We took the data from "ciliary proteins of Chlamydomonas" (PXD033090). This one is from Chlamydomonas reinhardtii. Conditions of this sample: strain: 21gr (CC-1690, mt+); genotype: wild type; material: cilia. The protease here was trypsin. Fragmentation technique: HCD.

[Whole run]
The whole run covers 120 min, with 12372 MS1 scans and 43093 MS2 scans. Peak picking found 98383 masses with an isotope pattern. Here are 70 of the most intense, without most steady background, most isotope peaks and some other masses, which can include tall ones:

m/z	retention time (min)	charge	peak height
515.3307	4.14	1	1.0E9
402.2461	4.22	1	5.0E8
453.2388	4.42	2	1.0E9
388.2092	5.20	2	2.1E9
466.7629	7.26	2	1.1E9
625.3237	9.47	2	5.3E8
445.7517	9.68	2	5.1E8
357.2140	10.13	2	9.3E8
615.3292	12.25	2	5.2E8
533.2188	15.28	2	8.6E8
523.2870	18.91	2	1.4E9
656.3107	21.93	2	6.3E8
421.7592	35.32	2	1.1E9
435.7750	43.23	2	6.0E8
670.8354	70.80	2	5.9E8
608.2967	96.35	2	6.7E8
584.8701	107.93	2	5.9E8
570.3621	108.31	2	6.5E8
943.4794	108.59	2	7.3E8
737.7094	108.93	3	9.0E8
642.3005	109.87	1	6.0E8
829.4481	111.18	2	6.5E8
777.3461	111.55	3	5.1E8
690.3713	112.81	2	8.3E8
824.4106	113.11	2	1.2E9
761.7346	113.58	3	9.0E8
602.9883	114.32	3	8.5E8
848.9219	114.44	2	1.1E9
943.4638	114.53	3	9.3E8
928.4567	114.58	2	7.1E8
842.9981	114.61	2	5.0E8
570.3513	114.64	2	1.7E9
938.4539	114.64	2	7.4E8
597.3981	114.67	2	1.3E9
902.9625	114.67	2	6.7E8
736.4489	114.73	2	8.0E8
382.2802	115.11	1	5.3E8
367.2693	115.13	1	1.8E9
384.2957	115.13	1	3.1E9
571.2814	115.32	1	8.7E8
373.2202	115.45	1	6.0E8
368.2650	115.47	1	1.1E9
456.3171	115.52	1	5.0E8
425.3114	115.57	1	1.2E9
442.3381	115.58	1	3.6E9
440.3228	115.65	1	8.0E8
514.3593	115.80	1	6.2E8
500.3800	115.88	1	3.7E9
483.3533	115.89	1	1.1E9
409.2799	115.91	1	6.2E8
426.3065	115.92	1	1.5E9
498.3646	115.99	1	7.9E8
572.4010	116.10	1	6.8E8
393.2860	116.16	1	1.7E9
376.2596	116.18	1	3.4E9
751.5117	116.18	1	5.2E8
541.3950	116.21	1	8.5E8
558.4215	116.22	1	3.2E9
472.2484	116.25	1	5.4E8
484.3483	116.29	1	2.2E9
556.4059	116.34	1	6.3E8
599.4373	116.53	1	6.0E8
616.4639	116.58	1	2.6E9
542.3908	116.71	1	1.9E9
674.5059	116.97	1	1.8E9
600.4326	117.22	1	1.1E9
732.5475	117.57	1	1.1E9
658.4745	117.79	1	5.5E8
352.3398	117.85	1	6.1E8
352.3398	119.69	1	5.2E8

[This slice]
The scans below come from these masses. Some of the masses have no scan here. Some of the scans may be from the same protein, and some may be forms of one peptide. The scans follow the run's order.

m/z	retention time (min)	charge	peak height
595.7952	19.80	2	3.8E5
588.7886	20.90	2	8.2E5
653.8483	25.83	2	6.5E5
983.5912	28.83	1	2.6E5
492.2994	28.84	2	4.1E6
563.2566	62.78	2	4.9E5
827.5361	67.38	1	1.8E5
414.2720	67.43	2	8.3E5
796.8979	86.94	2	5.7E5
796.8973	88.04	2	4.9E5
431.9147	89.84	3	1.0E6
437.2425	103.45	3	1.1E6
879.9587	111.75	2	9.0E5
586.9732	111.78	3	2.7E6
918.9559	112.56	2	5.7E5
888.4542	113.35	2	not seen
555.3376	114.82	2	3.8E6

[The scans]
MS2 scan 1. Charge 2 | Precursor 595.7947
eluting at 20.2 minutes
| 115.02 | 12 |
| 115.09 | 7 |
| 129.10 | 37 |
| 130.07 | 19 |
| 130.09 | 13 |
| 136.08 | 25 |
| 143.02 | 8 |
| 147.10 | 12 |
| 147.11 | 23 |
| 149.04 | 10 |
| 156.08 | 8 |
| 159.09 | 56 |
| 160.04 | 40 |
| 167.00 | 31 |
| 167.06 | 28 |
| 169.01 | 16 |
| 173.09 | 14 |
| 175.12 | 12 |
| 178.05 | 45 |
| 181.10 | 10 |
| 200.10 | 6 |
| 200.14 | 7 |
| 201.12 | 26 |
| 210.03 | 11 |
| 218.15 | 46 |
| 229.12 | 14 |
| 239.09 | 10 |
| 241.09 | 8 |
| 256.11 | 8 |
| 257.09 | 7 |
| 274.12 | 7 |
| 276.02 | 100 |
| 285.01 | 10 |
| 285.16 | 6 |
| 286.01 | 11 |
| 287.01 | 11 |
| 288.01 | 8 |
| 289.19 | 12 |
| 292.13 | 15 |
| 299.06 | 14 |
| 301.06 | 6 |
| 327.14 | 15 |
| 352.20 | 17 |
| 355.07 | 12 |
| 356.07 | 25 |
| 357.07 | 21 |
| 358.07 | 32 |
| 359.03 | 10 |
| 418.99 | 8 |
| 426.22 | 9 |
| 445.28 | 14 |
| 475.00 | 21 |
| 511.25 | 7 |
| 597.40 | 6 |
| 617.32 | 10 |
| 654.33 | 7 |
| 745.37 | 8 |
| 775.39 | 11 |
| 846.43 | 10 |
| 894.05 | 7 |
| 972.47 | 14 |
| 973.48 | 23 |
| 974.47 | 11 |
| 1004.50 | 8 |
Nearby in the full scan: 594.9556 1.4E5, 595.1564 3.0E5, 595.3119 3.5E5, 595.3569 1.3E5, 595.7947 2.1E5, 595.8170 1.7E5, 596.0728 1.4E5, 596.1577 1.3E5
Putative peptide: WSAAGTGN[+0.9840]GVAAK
Certainty: 0.98
Peak assignments: 129.10: y1-H2O | 130.09: y1-NH3 | 147.11: y1 | 159.09: W immonium | 200.10: internal-AAG | 200.14: y2-H2O | 201.12: y2-NH3 | 218.15: y2 | 256.11: b2-H2O | 274.12: b2 | 289.19: y3 | 327.14: b3-H2O | 445.28: y5 | 617.32: y7 | 775.39: y9 | 846.43: y10 | 1004.50: y12

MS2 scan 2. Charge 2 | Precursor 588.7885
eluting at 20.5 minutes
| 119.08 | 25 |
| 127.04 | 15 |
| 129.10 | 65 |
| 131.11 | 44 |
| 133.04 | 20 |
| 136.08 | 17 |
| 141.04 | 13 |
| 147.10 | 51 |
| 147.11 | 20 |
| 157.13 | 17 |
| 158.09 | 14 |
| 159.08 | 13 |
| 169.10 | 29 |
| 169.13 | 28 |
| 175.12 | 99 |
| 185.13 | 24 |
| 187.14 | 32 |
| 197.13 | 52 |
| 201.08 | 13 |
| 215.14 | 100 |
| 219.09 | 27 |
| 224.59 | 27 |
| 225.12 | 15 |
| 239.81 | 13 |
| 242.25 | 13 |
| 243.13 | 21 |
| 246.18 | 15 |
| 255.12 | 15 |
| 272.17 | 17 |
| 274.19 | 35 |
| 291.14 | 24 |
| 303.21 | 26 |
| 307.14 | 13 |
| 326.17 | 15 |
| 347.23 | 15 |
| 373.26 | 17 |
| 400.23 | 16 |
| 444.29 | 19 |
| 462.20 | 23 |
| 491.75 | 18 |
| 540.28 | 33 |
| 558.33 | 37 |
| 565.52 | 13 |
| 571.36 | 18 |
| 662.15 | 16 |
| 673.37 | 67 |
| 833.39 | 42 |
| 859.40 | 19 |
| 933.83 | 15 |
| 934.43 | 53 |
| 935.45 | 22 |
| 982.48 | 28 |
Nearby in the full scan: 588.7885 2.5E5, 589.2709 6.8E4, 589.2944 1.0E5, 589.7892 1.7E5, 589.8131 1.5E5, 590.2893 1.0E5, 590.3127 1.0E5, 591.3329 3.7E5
Putative peptide: ELTC[+57.0215]DNAVVR
Certainty: 0.99
Peak assignments: 133.04: C(cam) immonium | 158.09: y1-NH3 | 175.12: y1 | 215.14: a2 | 225.12: b2-H2O | 243.13: b2 | 274.19: y2 | 326.17: b3-H2O | 373.26: y3 | 444.29: y4 | 558.33: y5 | 673.37: y6 | 833.39: y7 | 934.43: y8

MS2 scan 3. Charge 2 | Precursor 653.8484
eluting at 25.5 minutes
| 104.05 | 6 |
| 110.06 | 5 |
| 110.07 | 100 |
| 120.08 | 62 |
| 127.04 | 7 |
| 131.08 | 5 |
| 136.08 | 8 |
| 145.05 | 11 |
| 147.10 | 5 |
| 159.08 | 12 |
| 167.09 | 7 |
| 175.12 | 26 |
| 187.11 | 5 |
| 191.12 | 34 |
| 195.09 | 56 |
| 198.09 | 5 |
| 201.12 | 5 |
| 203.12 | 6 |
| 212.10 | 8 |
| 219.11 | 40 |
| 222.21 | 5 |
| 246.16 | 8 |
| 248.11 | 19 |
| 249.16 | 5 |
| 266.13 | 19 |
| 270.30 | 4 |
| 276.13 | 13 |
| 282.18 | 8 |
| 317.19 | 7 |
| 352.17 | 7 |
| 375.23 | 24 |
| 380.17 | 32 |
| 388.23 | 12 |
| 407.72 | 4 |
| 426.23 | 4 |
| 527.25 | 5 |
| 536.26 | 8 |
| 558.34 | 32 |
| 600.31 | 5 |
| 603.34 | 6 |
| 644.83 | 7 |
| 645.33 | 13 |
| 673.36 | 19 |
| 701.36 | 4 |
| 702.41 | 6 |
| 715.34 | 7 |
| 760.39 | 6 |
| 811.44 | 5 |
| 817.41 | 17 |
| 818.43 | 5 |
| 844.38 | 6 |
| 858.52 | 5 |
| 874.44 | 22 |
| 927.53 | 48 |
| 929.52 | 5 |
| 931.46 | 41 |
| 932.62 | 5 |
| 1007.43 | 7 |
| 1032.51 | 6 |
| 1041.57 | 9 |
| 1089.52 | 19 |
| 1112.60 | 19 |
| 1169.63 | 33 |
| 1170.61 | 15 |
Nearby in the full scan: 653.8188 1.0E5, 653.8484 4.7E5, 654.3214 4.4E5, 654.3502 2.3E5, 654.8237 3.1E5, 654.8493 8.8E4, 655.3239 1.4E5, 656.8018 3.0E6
Putative peptide: HGANPQVLDVTR
Certainty: 0.99
Peak assignments: 110.07: H immonium | 167.09: a2 | 175.12: y1 | 195.09: b2 | 201.12: internal-VT | 212.10: internal-NP | 248.11: b3-H2O | 266.13: b3 | 352.17: a4 | 375.23: y3 | 380.17: b4 | 603.34: y5 | 644.83: prec-H2O²⁺ | 645.33: prec-NH3²⁺ | 702.41: y6 | 927.53: y8 | 1041.57: y9 | 1112.60: y10 | 1169.63: y11

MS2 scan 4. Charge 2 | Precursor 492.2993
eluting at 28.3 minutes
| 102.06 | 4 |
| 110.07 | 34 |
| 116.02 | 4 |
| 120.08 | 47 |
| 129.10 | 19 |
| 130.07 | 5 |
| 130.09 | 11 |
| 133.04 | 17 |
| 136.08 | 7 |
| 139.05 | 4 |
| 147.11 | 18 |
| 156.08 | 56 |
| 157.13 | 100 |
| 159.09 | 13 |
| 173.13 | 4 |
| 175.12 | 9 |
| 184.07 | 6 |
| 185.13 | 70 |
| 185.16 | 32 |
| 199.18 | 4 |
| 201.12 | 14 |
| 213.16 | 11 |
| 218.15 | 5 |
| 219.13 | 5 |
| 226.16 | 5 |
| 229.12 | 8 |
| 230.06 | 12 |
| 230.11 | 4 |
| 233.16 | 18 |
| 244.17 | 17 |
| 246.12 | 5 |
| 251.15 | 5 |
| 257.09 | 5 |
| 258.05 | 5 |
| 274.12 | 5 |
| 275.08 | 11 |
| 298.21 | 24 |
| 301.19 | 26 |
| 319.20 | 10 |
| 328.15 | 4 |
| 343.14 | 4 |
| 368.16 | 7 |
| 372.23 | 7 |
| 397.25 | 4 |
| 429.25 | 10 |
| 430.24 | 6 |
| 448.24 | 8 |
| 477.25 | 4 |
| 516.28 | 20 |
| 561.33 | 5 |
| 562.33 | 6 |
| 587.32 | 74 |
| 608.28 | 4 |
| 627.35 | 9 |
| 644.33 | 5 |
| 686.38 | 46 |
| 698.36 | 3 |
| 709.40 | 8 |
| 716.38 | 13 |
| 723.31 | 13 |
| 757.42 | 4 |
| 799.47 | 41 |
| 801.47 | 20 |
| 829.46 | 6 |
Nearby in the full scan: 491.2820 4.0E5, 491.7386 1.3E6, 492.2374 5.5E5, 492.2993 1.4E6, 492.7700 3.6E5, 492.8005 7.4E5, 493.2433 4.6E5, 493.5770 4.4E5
Putative peptide: AILVASGAGPK
Certainty: 0.99
Peak assignments: 129.10: y1-H2O | 130.09: y1-NH3 | 147.11: y1 | 157.13: a2 | 185.13: b2 | 185.16: internal-LV-CO | 213.16: internal-LV | 226.16: y2-H2O | 244.17: y2 | 298.21: b3 | 301.19: y3 | 372.23: y4 | 429.25: y5 | 516.28: y6 | 587.32: y7 | 686.38: y8 | 799.47: y9

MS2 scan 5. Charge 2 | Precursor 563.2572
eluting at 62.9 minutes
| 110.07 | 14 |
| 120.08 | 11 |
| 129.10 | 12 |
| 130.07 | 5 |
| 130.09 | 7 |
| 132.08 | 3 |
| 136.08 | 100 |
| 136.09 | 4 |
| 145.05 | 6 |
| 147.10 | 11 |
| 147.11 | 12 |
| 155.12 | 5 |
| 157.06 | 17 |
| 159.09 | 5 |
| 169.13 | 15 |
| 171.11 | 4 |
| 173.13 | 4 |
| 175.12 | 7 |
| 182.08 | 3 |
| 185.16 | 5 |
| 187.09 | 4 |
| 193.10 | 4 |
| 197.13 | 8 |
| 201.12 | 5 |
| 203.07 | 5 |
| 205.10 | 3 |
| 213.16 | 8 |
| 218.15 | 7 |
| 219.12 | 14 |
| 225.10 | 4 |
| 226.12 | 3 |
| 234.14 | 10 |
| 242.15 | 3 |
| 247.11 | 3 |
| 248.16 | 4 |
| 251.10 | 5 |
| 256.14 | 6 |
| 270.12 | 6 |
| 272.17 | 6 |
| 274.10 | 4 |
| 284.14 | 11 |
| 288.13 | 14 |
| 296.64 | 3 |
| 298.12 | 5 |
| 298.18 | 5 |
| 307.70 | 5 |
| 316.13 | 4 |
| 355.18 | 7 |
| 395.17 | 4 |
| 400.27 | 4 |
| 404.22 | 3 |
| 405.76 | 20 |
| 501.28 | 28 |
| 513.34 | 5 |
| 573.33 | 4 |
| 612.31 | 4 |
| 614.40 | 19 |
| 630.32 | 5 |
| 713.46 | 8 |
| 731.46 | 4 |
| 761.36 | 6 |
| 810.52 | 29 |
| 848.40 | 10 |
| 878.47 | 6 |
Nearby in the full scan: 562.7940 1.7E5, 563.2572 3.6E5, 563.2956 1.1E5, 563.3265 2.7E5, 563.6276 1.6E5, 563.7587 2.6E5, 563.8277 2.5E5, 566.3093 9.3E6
Putative peptide: GGYSMEPWAK
Certainty: 0.99
Peak assignments: 129.10: y1-H2O | 130.09: y1-NH3 | 136.08: Y immonium | 147.11: y1 | 159.09: W immonium | 201.12: y2-NH3 | 218.15: y2 | 355.18: internal-PWA | 404.22: y3 | 501.28: y4 | 612.31: y5-H2O | 630.32: y5 | 761.36: y6 | 848.40: y7
Likely also present: EWPVTLKPR [z=2] - 175.12: y1 | 272.17: y2 | 316.13: b2 | 400.27: y3 | 614.40: y5 | 713.46: y6 | 810.52: y7

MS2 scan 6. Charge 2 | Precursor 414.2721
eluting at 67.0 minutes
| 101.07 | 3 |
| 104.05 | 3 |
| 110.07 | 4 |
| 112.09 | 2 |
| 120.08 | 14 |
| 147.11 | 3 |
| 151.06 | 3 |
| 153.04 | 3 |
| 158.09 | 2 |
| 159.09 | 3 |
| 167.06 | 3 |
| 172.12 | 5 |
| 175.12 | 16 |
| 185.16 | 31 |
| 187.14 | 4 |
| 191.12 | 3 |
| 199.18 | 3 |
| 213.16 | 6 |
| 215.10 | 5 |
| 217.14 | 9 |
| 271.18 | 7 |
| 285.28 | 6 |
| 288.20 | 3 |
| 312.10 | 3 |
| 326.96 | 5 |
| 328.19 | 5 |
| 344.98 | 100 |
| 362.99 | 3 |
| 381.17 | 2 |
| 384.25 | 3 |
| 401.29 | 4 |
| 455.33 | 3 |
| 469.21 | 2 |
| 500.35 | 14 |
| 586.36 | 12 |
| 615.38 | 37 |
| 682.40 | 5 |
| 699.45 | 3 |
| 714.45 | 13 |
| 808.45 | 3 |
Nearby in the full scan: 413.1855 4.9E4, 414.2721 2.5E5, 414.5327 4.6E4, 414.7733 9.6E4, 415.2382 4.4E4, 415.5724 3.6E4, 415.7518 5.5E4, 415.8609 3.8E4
Putative peptide: IVDVILR
Certainty: 0.99
Peak assignments: 112.09: R-NH3 immonium | 158.09: y1-NH3 | 175.12: y1 | 185.16: a2 | 213.16: b2 | 271.18: y2-NH3 | 288.20: y2 | 328.19: b3 | 401.29: y3 | 500.35: y4 | 615.38: y5 | 714.45: y6

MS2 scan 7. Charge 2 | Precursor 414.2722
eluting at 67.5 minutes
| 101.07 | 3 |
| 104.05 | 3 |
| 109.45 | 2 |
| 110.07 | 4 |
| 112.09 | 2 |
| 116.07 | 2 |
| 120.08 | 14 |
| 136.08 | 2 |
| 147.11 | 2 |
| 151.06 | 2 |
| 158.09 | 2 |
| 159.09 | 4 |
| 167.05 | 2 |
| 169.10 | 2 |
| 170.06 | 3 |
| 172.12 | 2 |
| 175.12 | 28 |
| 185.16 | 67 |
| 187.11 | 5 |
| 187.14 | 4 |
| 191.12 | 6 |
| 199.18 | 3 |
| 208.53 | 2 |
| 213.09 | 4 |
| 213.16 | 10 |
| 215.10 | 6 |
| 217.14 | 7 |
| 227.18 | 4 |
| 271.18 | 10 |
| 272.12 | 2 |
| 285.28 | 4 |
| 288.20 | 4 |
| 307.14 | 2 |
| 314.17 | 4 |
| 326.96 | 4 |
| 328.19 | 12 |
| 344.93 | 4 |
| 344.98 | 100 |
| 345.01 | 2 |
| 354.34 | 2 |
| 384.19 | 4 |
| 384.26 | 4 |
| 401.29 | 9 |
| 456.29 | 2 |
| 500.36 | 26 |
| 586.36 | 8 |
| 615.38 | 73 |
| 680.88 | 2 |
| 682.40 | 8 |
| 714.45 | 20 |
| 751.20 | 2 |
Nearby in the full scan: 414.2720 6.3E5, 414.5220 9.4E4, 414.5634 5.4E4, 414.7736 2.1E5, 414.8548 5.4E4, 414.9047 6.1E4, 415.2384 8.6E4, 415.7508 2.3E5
Same precursor as scan 6. The peaks in common include scan 6's b2, b3, y1, y2, y3, y4, y5 and y6.
Putative peptide: IVDVILR
Certainty: 0.99
Peak assignments: 112.09: R-NH3 immonium | 158.09: y1-NH3 | 175.12: y1 | 185.16: a2 | 187.11: internal-VD-CO | 199.18: internal-IL-CO | 213.16: b2 | 215.10: internal-VD | 227.18: internal-IL | 271.18: y2-NH3 | 288.20: y2 | 314.17: internal-VDV | 328.19: b3 | 384.26: y3-NH3 | 401.29: y3 | 500.36: y4 | 615.38: y5 | 714.45: y6

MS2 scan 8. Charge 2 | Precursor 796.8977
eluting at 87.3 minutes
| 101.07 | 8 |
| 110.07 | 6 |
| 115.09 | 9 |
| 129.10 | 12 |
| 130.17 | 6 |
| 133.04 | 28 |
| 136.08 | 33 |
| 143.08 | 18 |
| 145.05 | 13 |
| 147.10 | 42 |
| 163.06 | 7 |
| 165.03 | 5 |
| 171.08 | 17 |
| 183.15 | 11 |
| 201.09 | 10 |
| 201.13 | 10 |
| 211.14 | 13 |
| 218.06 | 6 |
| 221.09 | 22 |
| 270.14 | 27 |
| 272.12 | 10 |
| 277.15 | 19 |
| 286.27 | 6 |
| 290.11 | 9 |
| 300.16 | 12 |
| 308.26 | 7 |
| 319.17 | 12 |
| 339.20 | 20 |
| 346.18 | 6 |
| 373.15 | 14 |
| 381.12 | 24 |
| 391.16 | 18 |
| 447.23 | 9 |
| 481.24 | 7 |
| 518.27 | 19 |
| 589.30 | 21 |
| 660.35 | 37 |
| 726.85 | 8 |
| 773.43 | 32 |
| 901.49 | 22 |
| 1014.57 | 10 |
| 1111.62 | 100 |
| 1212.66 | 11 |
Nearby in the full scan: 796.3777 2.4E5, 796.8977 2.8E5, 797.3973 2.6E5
Putative peptide: YGC[+57.0215]TPLQLAAATGNR
Certainty: 0.99
Peak assignments: 101.07: Q immonium | 115.09: internal-AA-CO | 133.04: C(cam) immonium | 136.08: Y immonium | 143.08: internal-AA | 183.15: internal-PL-CO | 211.14: internal-PL | 218.06: internal-GC[+57.0215] | 221.09: b2 | 339.20: internal-PLQ | 346.18: y3 | 381.12: b3 | 447.23: y4 | 518.27: y5 | 589.30: y6 | 660.35: y7 | 773.43: y8 | 901.49: y9 | 1014.57: y10 | 1111.62: y11 | 1212.66: y12

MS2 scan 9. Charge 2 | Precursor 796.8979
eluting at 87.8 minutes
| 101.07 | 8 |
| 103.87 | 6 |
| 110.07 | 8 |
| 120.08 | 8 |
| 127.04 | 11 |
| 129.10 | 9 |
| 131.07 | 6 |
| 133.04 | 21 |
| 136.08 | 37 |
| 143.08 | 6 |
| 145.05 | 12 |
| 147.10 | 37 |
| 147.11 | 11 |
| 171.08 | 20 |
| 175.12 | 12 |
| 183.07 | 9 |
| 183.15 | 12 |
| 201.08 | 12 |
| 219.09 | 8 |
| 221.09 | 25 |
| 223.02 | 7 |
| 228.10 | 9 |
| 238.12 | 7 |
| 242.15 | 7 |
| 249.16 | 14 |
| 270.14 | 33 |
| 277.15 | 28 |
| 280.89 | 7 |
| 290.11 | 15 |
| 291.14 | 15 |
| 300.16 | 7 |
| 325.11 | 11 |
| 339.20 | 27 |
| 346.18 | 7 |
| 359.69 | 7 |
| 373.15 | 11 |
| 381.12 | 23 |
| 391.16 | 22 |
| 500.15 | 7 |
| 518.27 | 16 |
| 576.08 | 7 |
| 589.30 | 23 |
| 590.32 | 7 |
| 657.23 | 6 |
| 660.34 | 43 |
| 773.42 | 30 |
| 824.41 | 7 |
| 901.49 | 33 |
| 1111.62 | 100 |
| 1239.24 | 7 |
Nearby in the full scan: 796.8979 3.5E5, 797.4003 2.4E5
The same precursor as scan 8. Shared peaks include scan 8's b3, y3, y5, y6, y7, y8, y9 and y11.
Putative peptide: YGC[+57.0215]TPLQLAAATGNR
Certainty: 0.99
Peak assignments: 101.07: Q immonium | 133.04: C(cam) immonium | 136.08: Y immonium | 143.08: internal-AA | 175.12: y1 | 221.09: b2 | 242.15: internal-LQ | 339.20: internal-PLQ | 346.18: y3 | 381.12: b3 | 518.27: y5 | 589.30: y6 | 660.34: y7 | 773.42: y8 | 901.49: y9 | 1111.62: y11

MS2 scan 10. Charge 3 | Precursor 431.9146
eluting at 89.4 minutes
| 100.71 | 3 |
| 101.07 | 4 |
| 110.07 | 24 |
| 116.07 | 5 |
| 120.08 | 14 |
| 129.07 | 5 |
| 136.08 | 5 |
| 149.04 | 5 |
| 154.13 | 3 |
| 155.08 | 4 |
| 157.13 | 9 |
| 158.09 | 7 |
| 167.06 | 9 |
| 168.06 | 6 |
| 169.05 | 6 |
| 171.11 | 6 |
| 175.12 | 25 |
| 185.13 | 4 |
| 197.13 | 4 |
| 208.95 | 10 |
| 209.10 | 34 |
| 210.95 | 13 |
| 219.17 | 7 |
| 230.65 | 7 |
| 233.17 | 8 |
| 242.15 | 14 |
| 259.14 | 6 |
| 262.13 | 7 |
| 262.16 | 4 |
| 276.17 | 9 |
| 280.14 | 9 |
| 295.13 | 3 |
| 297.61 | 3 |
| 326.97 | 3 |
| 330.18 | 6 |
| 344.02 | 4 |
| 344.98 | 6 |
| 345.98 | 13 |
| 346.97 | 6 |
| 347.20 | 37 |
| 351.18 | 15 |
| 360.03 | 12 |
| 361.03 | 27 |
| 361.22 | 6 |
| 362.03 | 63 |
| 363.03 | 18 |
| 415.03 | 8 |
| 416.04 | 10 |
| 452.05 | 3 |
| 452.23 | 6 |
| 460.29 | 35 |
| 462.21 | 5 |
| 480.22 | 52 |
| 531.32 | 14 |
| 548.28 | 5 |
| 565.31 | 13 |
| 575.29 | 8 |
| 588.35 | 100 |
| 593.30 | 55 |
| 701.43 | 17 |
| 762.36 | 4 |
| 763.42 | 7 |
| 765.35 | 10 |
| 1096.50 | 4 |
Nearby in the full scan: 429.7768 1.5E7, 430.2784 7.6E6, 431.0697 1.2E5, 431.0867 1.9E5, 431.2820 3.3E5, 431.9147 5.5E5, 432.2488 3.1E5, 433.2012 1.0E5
Putative peptide: HAAAELLGALATR
Certainty: 0.99
Peak assignments: 101.07: internal-GA-CO | 110.07: H immonium | 129.07: internal-GA | 157.13: internal-AL-CO | 158.09: y1-NH3 | 171.11: internal-LG | 175.12: y1 | 185.13: internal-AL | 209.10: b2 | 230.65: y4²⁺ | 242.15: internal-LGA | 259.14: y2-NH3 | 262.13: b3-H2O | 276.17: y2 | 280.14: b3 | 330.18: y3-NH3 | 347.20: y3 | 351.18: b4 | 452.23: a5 | 460.29: y4 | 462.21: b5-H2O | 480.22: b5 | 531.32: y5 | 565.31: a6 | 575.29: b6-H2O | 588.35: y6 | 593.30: b6 | 701.43: y7 | 763.42: b8

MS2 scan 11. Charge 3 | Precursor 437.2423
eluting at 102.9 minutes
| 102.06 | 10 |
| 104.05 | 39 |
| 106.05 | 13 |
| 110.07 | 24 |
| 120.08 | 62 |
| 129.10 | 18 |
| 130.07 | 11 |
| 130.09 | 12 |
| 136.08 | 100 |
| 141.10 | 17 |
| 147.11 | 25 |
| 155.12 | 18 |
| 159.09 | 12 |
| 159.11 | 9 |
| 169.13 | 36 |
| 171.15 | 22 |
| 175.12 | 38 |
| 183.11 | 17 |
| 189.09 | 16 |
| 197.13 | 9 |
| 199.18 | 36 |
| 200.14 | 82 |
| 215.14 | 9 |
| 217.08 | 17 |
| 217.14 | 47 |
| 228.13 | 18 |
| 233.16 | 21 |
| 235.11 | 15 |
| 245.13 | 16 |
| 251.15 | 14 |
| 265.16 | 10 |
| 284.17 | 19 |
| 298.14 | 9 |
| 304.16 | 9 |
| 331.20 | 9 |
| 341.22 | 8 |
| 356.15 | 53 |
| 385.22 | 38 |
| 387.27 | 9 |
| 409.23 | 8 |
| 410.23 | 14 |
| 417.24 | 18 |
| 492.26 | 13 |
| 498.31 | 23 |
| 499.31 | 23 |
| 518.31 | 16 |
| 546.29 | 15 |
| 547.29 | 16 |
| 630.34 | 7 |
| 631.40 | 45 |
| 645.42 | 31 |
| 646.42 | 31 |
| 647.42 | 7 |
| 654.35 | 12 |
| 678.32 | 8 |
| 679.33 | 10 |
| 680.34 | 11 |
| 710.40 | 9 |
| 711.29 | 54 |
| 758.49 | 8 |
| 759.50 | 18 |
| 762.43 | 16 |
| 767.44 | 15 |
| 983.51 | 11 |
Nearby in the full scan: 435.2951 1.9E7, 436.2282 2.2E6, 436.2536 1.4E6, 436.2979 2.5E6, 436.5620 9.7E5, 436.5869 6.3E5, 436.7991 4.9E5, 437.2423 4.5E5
Putative peptide: NIVSELEQLHK
Certainty: 0.99
Peak assignments: 102.06: E immonium | 110.07: H immonium | 129.10: y1-H2O | 130.09: y1-NH3 | 147.11: y1 | 200.14: a2 | 228.13: b2 | 284.17: y2 | 492.26: y8²⁺ | 654.35: y5 | 767.44: y6 | 983.51: y8

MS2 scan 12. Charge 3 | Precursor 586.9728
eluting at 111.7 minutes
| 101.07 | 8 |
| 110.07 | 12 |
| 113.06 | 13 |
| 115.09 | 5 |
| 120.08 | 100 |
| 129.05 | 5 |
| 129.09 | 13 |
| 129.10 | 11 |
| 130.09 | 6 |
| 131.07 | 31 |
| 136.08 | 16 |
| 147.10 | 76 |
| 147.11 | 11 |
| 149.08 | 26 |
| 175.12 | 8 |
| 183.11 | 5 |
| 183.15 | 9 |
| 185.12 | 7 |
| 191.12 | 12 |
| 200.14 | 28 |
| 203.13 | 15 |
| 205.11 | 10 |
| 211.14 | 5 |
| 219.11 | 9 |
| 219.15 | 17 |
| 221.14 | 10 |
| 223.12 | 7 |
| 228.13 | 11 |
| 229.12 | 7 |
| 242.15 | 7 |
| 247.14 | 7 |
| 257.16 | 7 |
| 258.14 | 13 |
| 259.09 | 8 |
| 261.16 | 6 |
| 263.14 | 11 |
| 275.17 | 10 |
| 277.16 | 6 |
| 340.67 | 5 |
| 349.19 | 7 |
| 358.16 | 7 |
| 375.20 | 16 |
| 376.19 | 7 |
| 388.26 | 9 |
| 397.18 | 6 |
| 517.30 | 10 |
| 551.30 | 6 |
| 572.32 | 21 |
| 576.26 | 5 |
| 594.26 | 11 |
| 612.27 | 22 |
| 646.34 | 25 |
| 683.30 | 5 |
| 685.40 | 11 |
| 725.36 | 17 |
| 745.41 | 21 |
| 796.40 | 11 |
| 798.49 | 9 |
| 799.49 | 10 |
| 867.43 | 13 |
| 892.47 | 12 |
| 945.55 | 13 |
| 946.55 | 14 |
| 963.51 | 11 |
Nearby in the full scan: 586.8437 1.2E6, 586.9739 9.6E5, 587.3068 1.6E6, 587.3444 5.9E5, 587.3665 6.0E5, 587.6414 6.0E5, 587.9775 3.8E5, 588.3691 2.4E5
Putative peptide: ASHTSQLAAFVEELQK
Certainty: 0.99
Peak assignments: 101.07: Q immonium | 110.07: H immonium | 120.08: F immonium | 129.10: y1-H2O | 130.09: y1-NH3 | 147.11: y1 | 257.16: y2-H2O | 258.14: y2-NH3 | 275.17: y2 | 358.16: internal-VEE | 388.26: y3 | 397.18: b4 | 517.30: y4 | 594.26: b6-H2O | 612.27: b6 | 646.34: y5 | 725.36: b7 | 745.41: y6 | 796.40: b8 | 867.43: b9 | 892.47: y7 | 963.51: y8

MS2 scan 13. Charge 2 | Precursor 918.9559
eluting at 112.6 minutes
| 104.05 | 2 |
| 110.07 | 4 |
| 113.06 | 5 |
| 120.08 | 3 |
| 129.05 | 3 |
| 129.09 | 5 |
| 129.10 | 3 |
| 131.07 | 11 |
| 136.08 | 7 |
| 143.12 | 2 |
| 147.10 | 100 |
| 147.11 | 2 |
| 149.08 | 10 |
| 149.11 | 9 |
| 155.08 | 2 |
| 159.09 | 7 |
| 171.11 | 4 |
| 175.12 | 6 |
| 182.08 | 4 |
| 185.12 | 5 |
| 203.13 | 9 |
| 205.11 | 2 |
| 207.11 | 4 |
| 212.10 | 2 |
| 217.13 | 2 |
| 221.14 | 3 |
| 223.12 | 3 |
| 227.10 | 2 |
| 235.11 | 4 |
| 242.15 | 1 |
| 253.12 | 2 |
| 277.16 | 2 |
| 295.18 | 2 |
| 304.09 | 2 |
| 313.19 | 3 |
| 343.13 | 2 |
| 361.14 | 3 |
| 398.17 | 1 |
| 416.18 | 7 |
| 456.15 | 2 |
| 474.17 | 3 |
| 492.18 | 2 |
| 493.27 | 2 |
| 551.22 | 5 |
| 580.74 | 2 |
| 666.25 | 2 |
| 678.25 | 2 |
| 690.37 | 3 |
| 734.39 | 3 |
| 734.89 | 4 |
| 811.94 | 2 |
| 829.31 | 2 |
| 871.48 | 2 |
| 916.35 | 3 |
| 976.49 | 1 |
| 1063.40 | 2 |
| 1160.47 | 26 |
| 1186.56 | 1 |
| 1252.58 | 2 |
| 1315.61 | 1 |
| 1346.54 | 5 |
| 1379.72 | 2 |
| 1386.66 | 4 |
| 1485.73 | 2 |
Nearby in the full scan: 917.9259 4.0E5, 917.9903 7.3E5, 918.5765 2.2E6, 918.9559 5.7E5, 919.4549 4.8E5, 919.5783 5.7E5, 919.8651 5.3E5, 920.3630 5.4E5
Putative peptide: AYLETGSLHVDEAVVAY
Certainty: 0.75
Peak assignments: 110.07: H immonium | 136.08: Y immonium | 182.08: y1 | 207.11: a2 | 235.11: b2 | 253.12: y2 | 1186.56: b11 | 1315.61: b12 | 1386.66: b13 | 1485.73: b14

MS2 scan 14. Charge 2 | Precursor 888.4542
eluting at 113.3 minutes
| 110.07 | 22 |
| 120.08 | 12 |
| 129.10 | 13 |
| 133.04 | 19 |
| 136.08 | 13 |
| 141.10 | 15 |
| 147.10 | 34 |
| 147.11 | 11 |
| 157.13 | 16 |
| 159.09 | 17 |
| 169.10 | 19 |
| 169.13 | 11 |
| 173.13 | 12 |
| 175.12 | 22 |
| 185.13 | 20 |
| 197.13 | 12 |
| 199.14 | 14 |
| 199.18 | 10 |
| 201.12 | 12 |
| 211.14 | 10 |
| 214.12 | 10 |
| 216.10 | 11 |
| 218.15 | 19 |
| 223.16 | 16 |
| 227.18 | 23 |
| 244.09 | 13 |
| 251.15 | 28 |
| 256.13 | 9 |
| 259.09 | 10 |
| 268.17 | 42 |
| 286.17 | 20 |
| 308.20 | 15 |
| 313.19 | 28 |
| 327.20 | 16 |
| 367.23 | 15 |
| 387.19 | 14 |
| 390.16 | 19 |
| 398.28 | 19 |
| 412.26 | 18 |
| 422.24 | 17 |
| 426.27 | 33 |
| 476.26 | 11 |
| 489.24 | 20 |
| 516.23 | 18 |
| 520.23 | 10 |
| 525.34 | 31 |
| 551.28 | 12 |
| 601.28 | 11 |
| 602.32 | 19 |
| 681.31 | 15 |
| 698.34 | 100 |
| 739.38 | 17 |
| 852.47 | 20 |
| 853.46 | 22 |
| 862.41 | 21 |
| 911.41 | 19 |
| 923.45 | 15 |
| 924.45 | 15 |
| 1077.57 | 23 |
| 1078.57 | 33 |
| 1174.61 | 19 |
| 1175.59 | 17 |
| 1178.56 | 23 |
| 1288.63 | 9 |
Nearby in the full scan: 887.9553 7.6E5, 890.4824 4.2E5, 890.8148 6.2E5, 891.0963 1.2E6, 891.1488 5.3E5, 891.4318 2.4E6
Putative peptide: HLPYEVLPGAPPINEE via the M+1 peak
Certainty: 0.75
Peak assignments: 110.07: H immonium | 136.08: Y immonium | 223.16: a2 | 251.15: b2 | 259.09: y2-H2O | 268.17: internal-LPG | 308.20: internal-PPI | 367.23: internal-VLPG | 390.16: internal-PYE | 422.24: internal-PPIN | 489.24: internal-PYEV | 551.28: internal-PPINE | 601.28: y5 | 602.32: internal-PYEVL | 681.31: y6-NH3 | 698.34: y6 | 739.38: b6 | 852.47: b7 | 853.46: b7+i | 923.45: y9 | 924.45: y9+i | 1077.57: b10 | 1078.57: b10+i

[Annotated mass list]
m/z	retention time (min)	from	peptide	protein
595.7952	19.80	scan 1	WSAAGTGN[+0.9840]GVAAK	Uncharacterized protein (A0A2K3CTE7)
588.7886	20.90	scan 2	ELTC[+57.0215]DNAVVR	RSP14
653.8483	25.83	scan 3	HGANPQVLDVTR	Uncharacterized protein (A0A2K3CTE7)
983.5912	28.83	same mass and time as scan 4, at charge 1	AILVASGAGPK	RSP14
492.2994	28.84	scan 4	AILVASGAGPK	RSP14
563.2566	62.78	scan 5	GGYSMEPWAK	Uncharacterized protein (A0A2K3CTE7)
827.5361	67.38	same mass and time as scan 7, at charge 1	IVDVILR	Uncharacterized protein (A0A2K3CTE7)
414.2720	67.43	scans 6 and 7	IVDVILR	Uncharacterized protein (A0A2K3CTE7)
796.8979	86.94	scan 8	YGC[+57.0215]TPLQLAAATGNR	Uncharacterized protein (A0A2K3CTE7)
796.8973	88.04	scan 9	YGC[+57.0215]TPLQLAAATGNR	Uncharacterized protein (A0A2K3CTE7)
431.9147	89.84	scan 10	HAAAELLGALATR	RSP14
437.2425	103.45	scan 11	NIVSELEQLHK	Uncharacterized protein (A0A2K3CQF5)
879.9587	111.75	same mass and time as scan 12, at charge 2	ASHTSQLAAFVEELQK	Uncharacterized protein (A0A2K3CQF5)
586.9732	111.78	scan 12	ASHTSQLAAFVEELQK	Uncharacterized protein (A0A2K3CQF5)
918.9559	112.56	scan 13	AYLETGSLHVDEAVVAY (uncertain)	Uncharacterized protein (A0A2K3CQF5), if the peptide is right
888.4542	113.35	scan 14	HLPYEVLPGAPPINEE via the M+1 peak (uncertain)	RSP14, if the peptide is right
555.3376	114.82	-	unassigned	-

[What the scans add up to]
- Scans 1, 3, 5, 6, 7, 8 and 9: 5 peptides of Uncharacterized protein (CHLRE_16g658900v5, A0A2K3CTE7). These scans cover residues 274-286, 418-432, 492-503, 1453-1459 and 1512-1521 of its 2068 residues.
- Scans 2, 4 and 10: 3 peptides of Radial spoke protein 14 (RSP14, A8HNV0). These scans cover residues 46-55, 233-245 and 334-344 of its 387 residues. Scan 14 may belong here too.
- Scans 11 and 12: 2 peptides of Uncharacterized protein (CHLRE_17g723200v5, A0A2K3CQF5). These scans cover residues 275-290 and 393-403 of its 443 residues. Scan 13 may belong here too.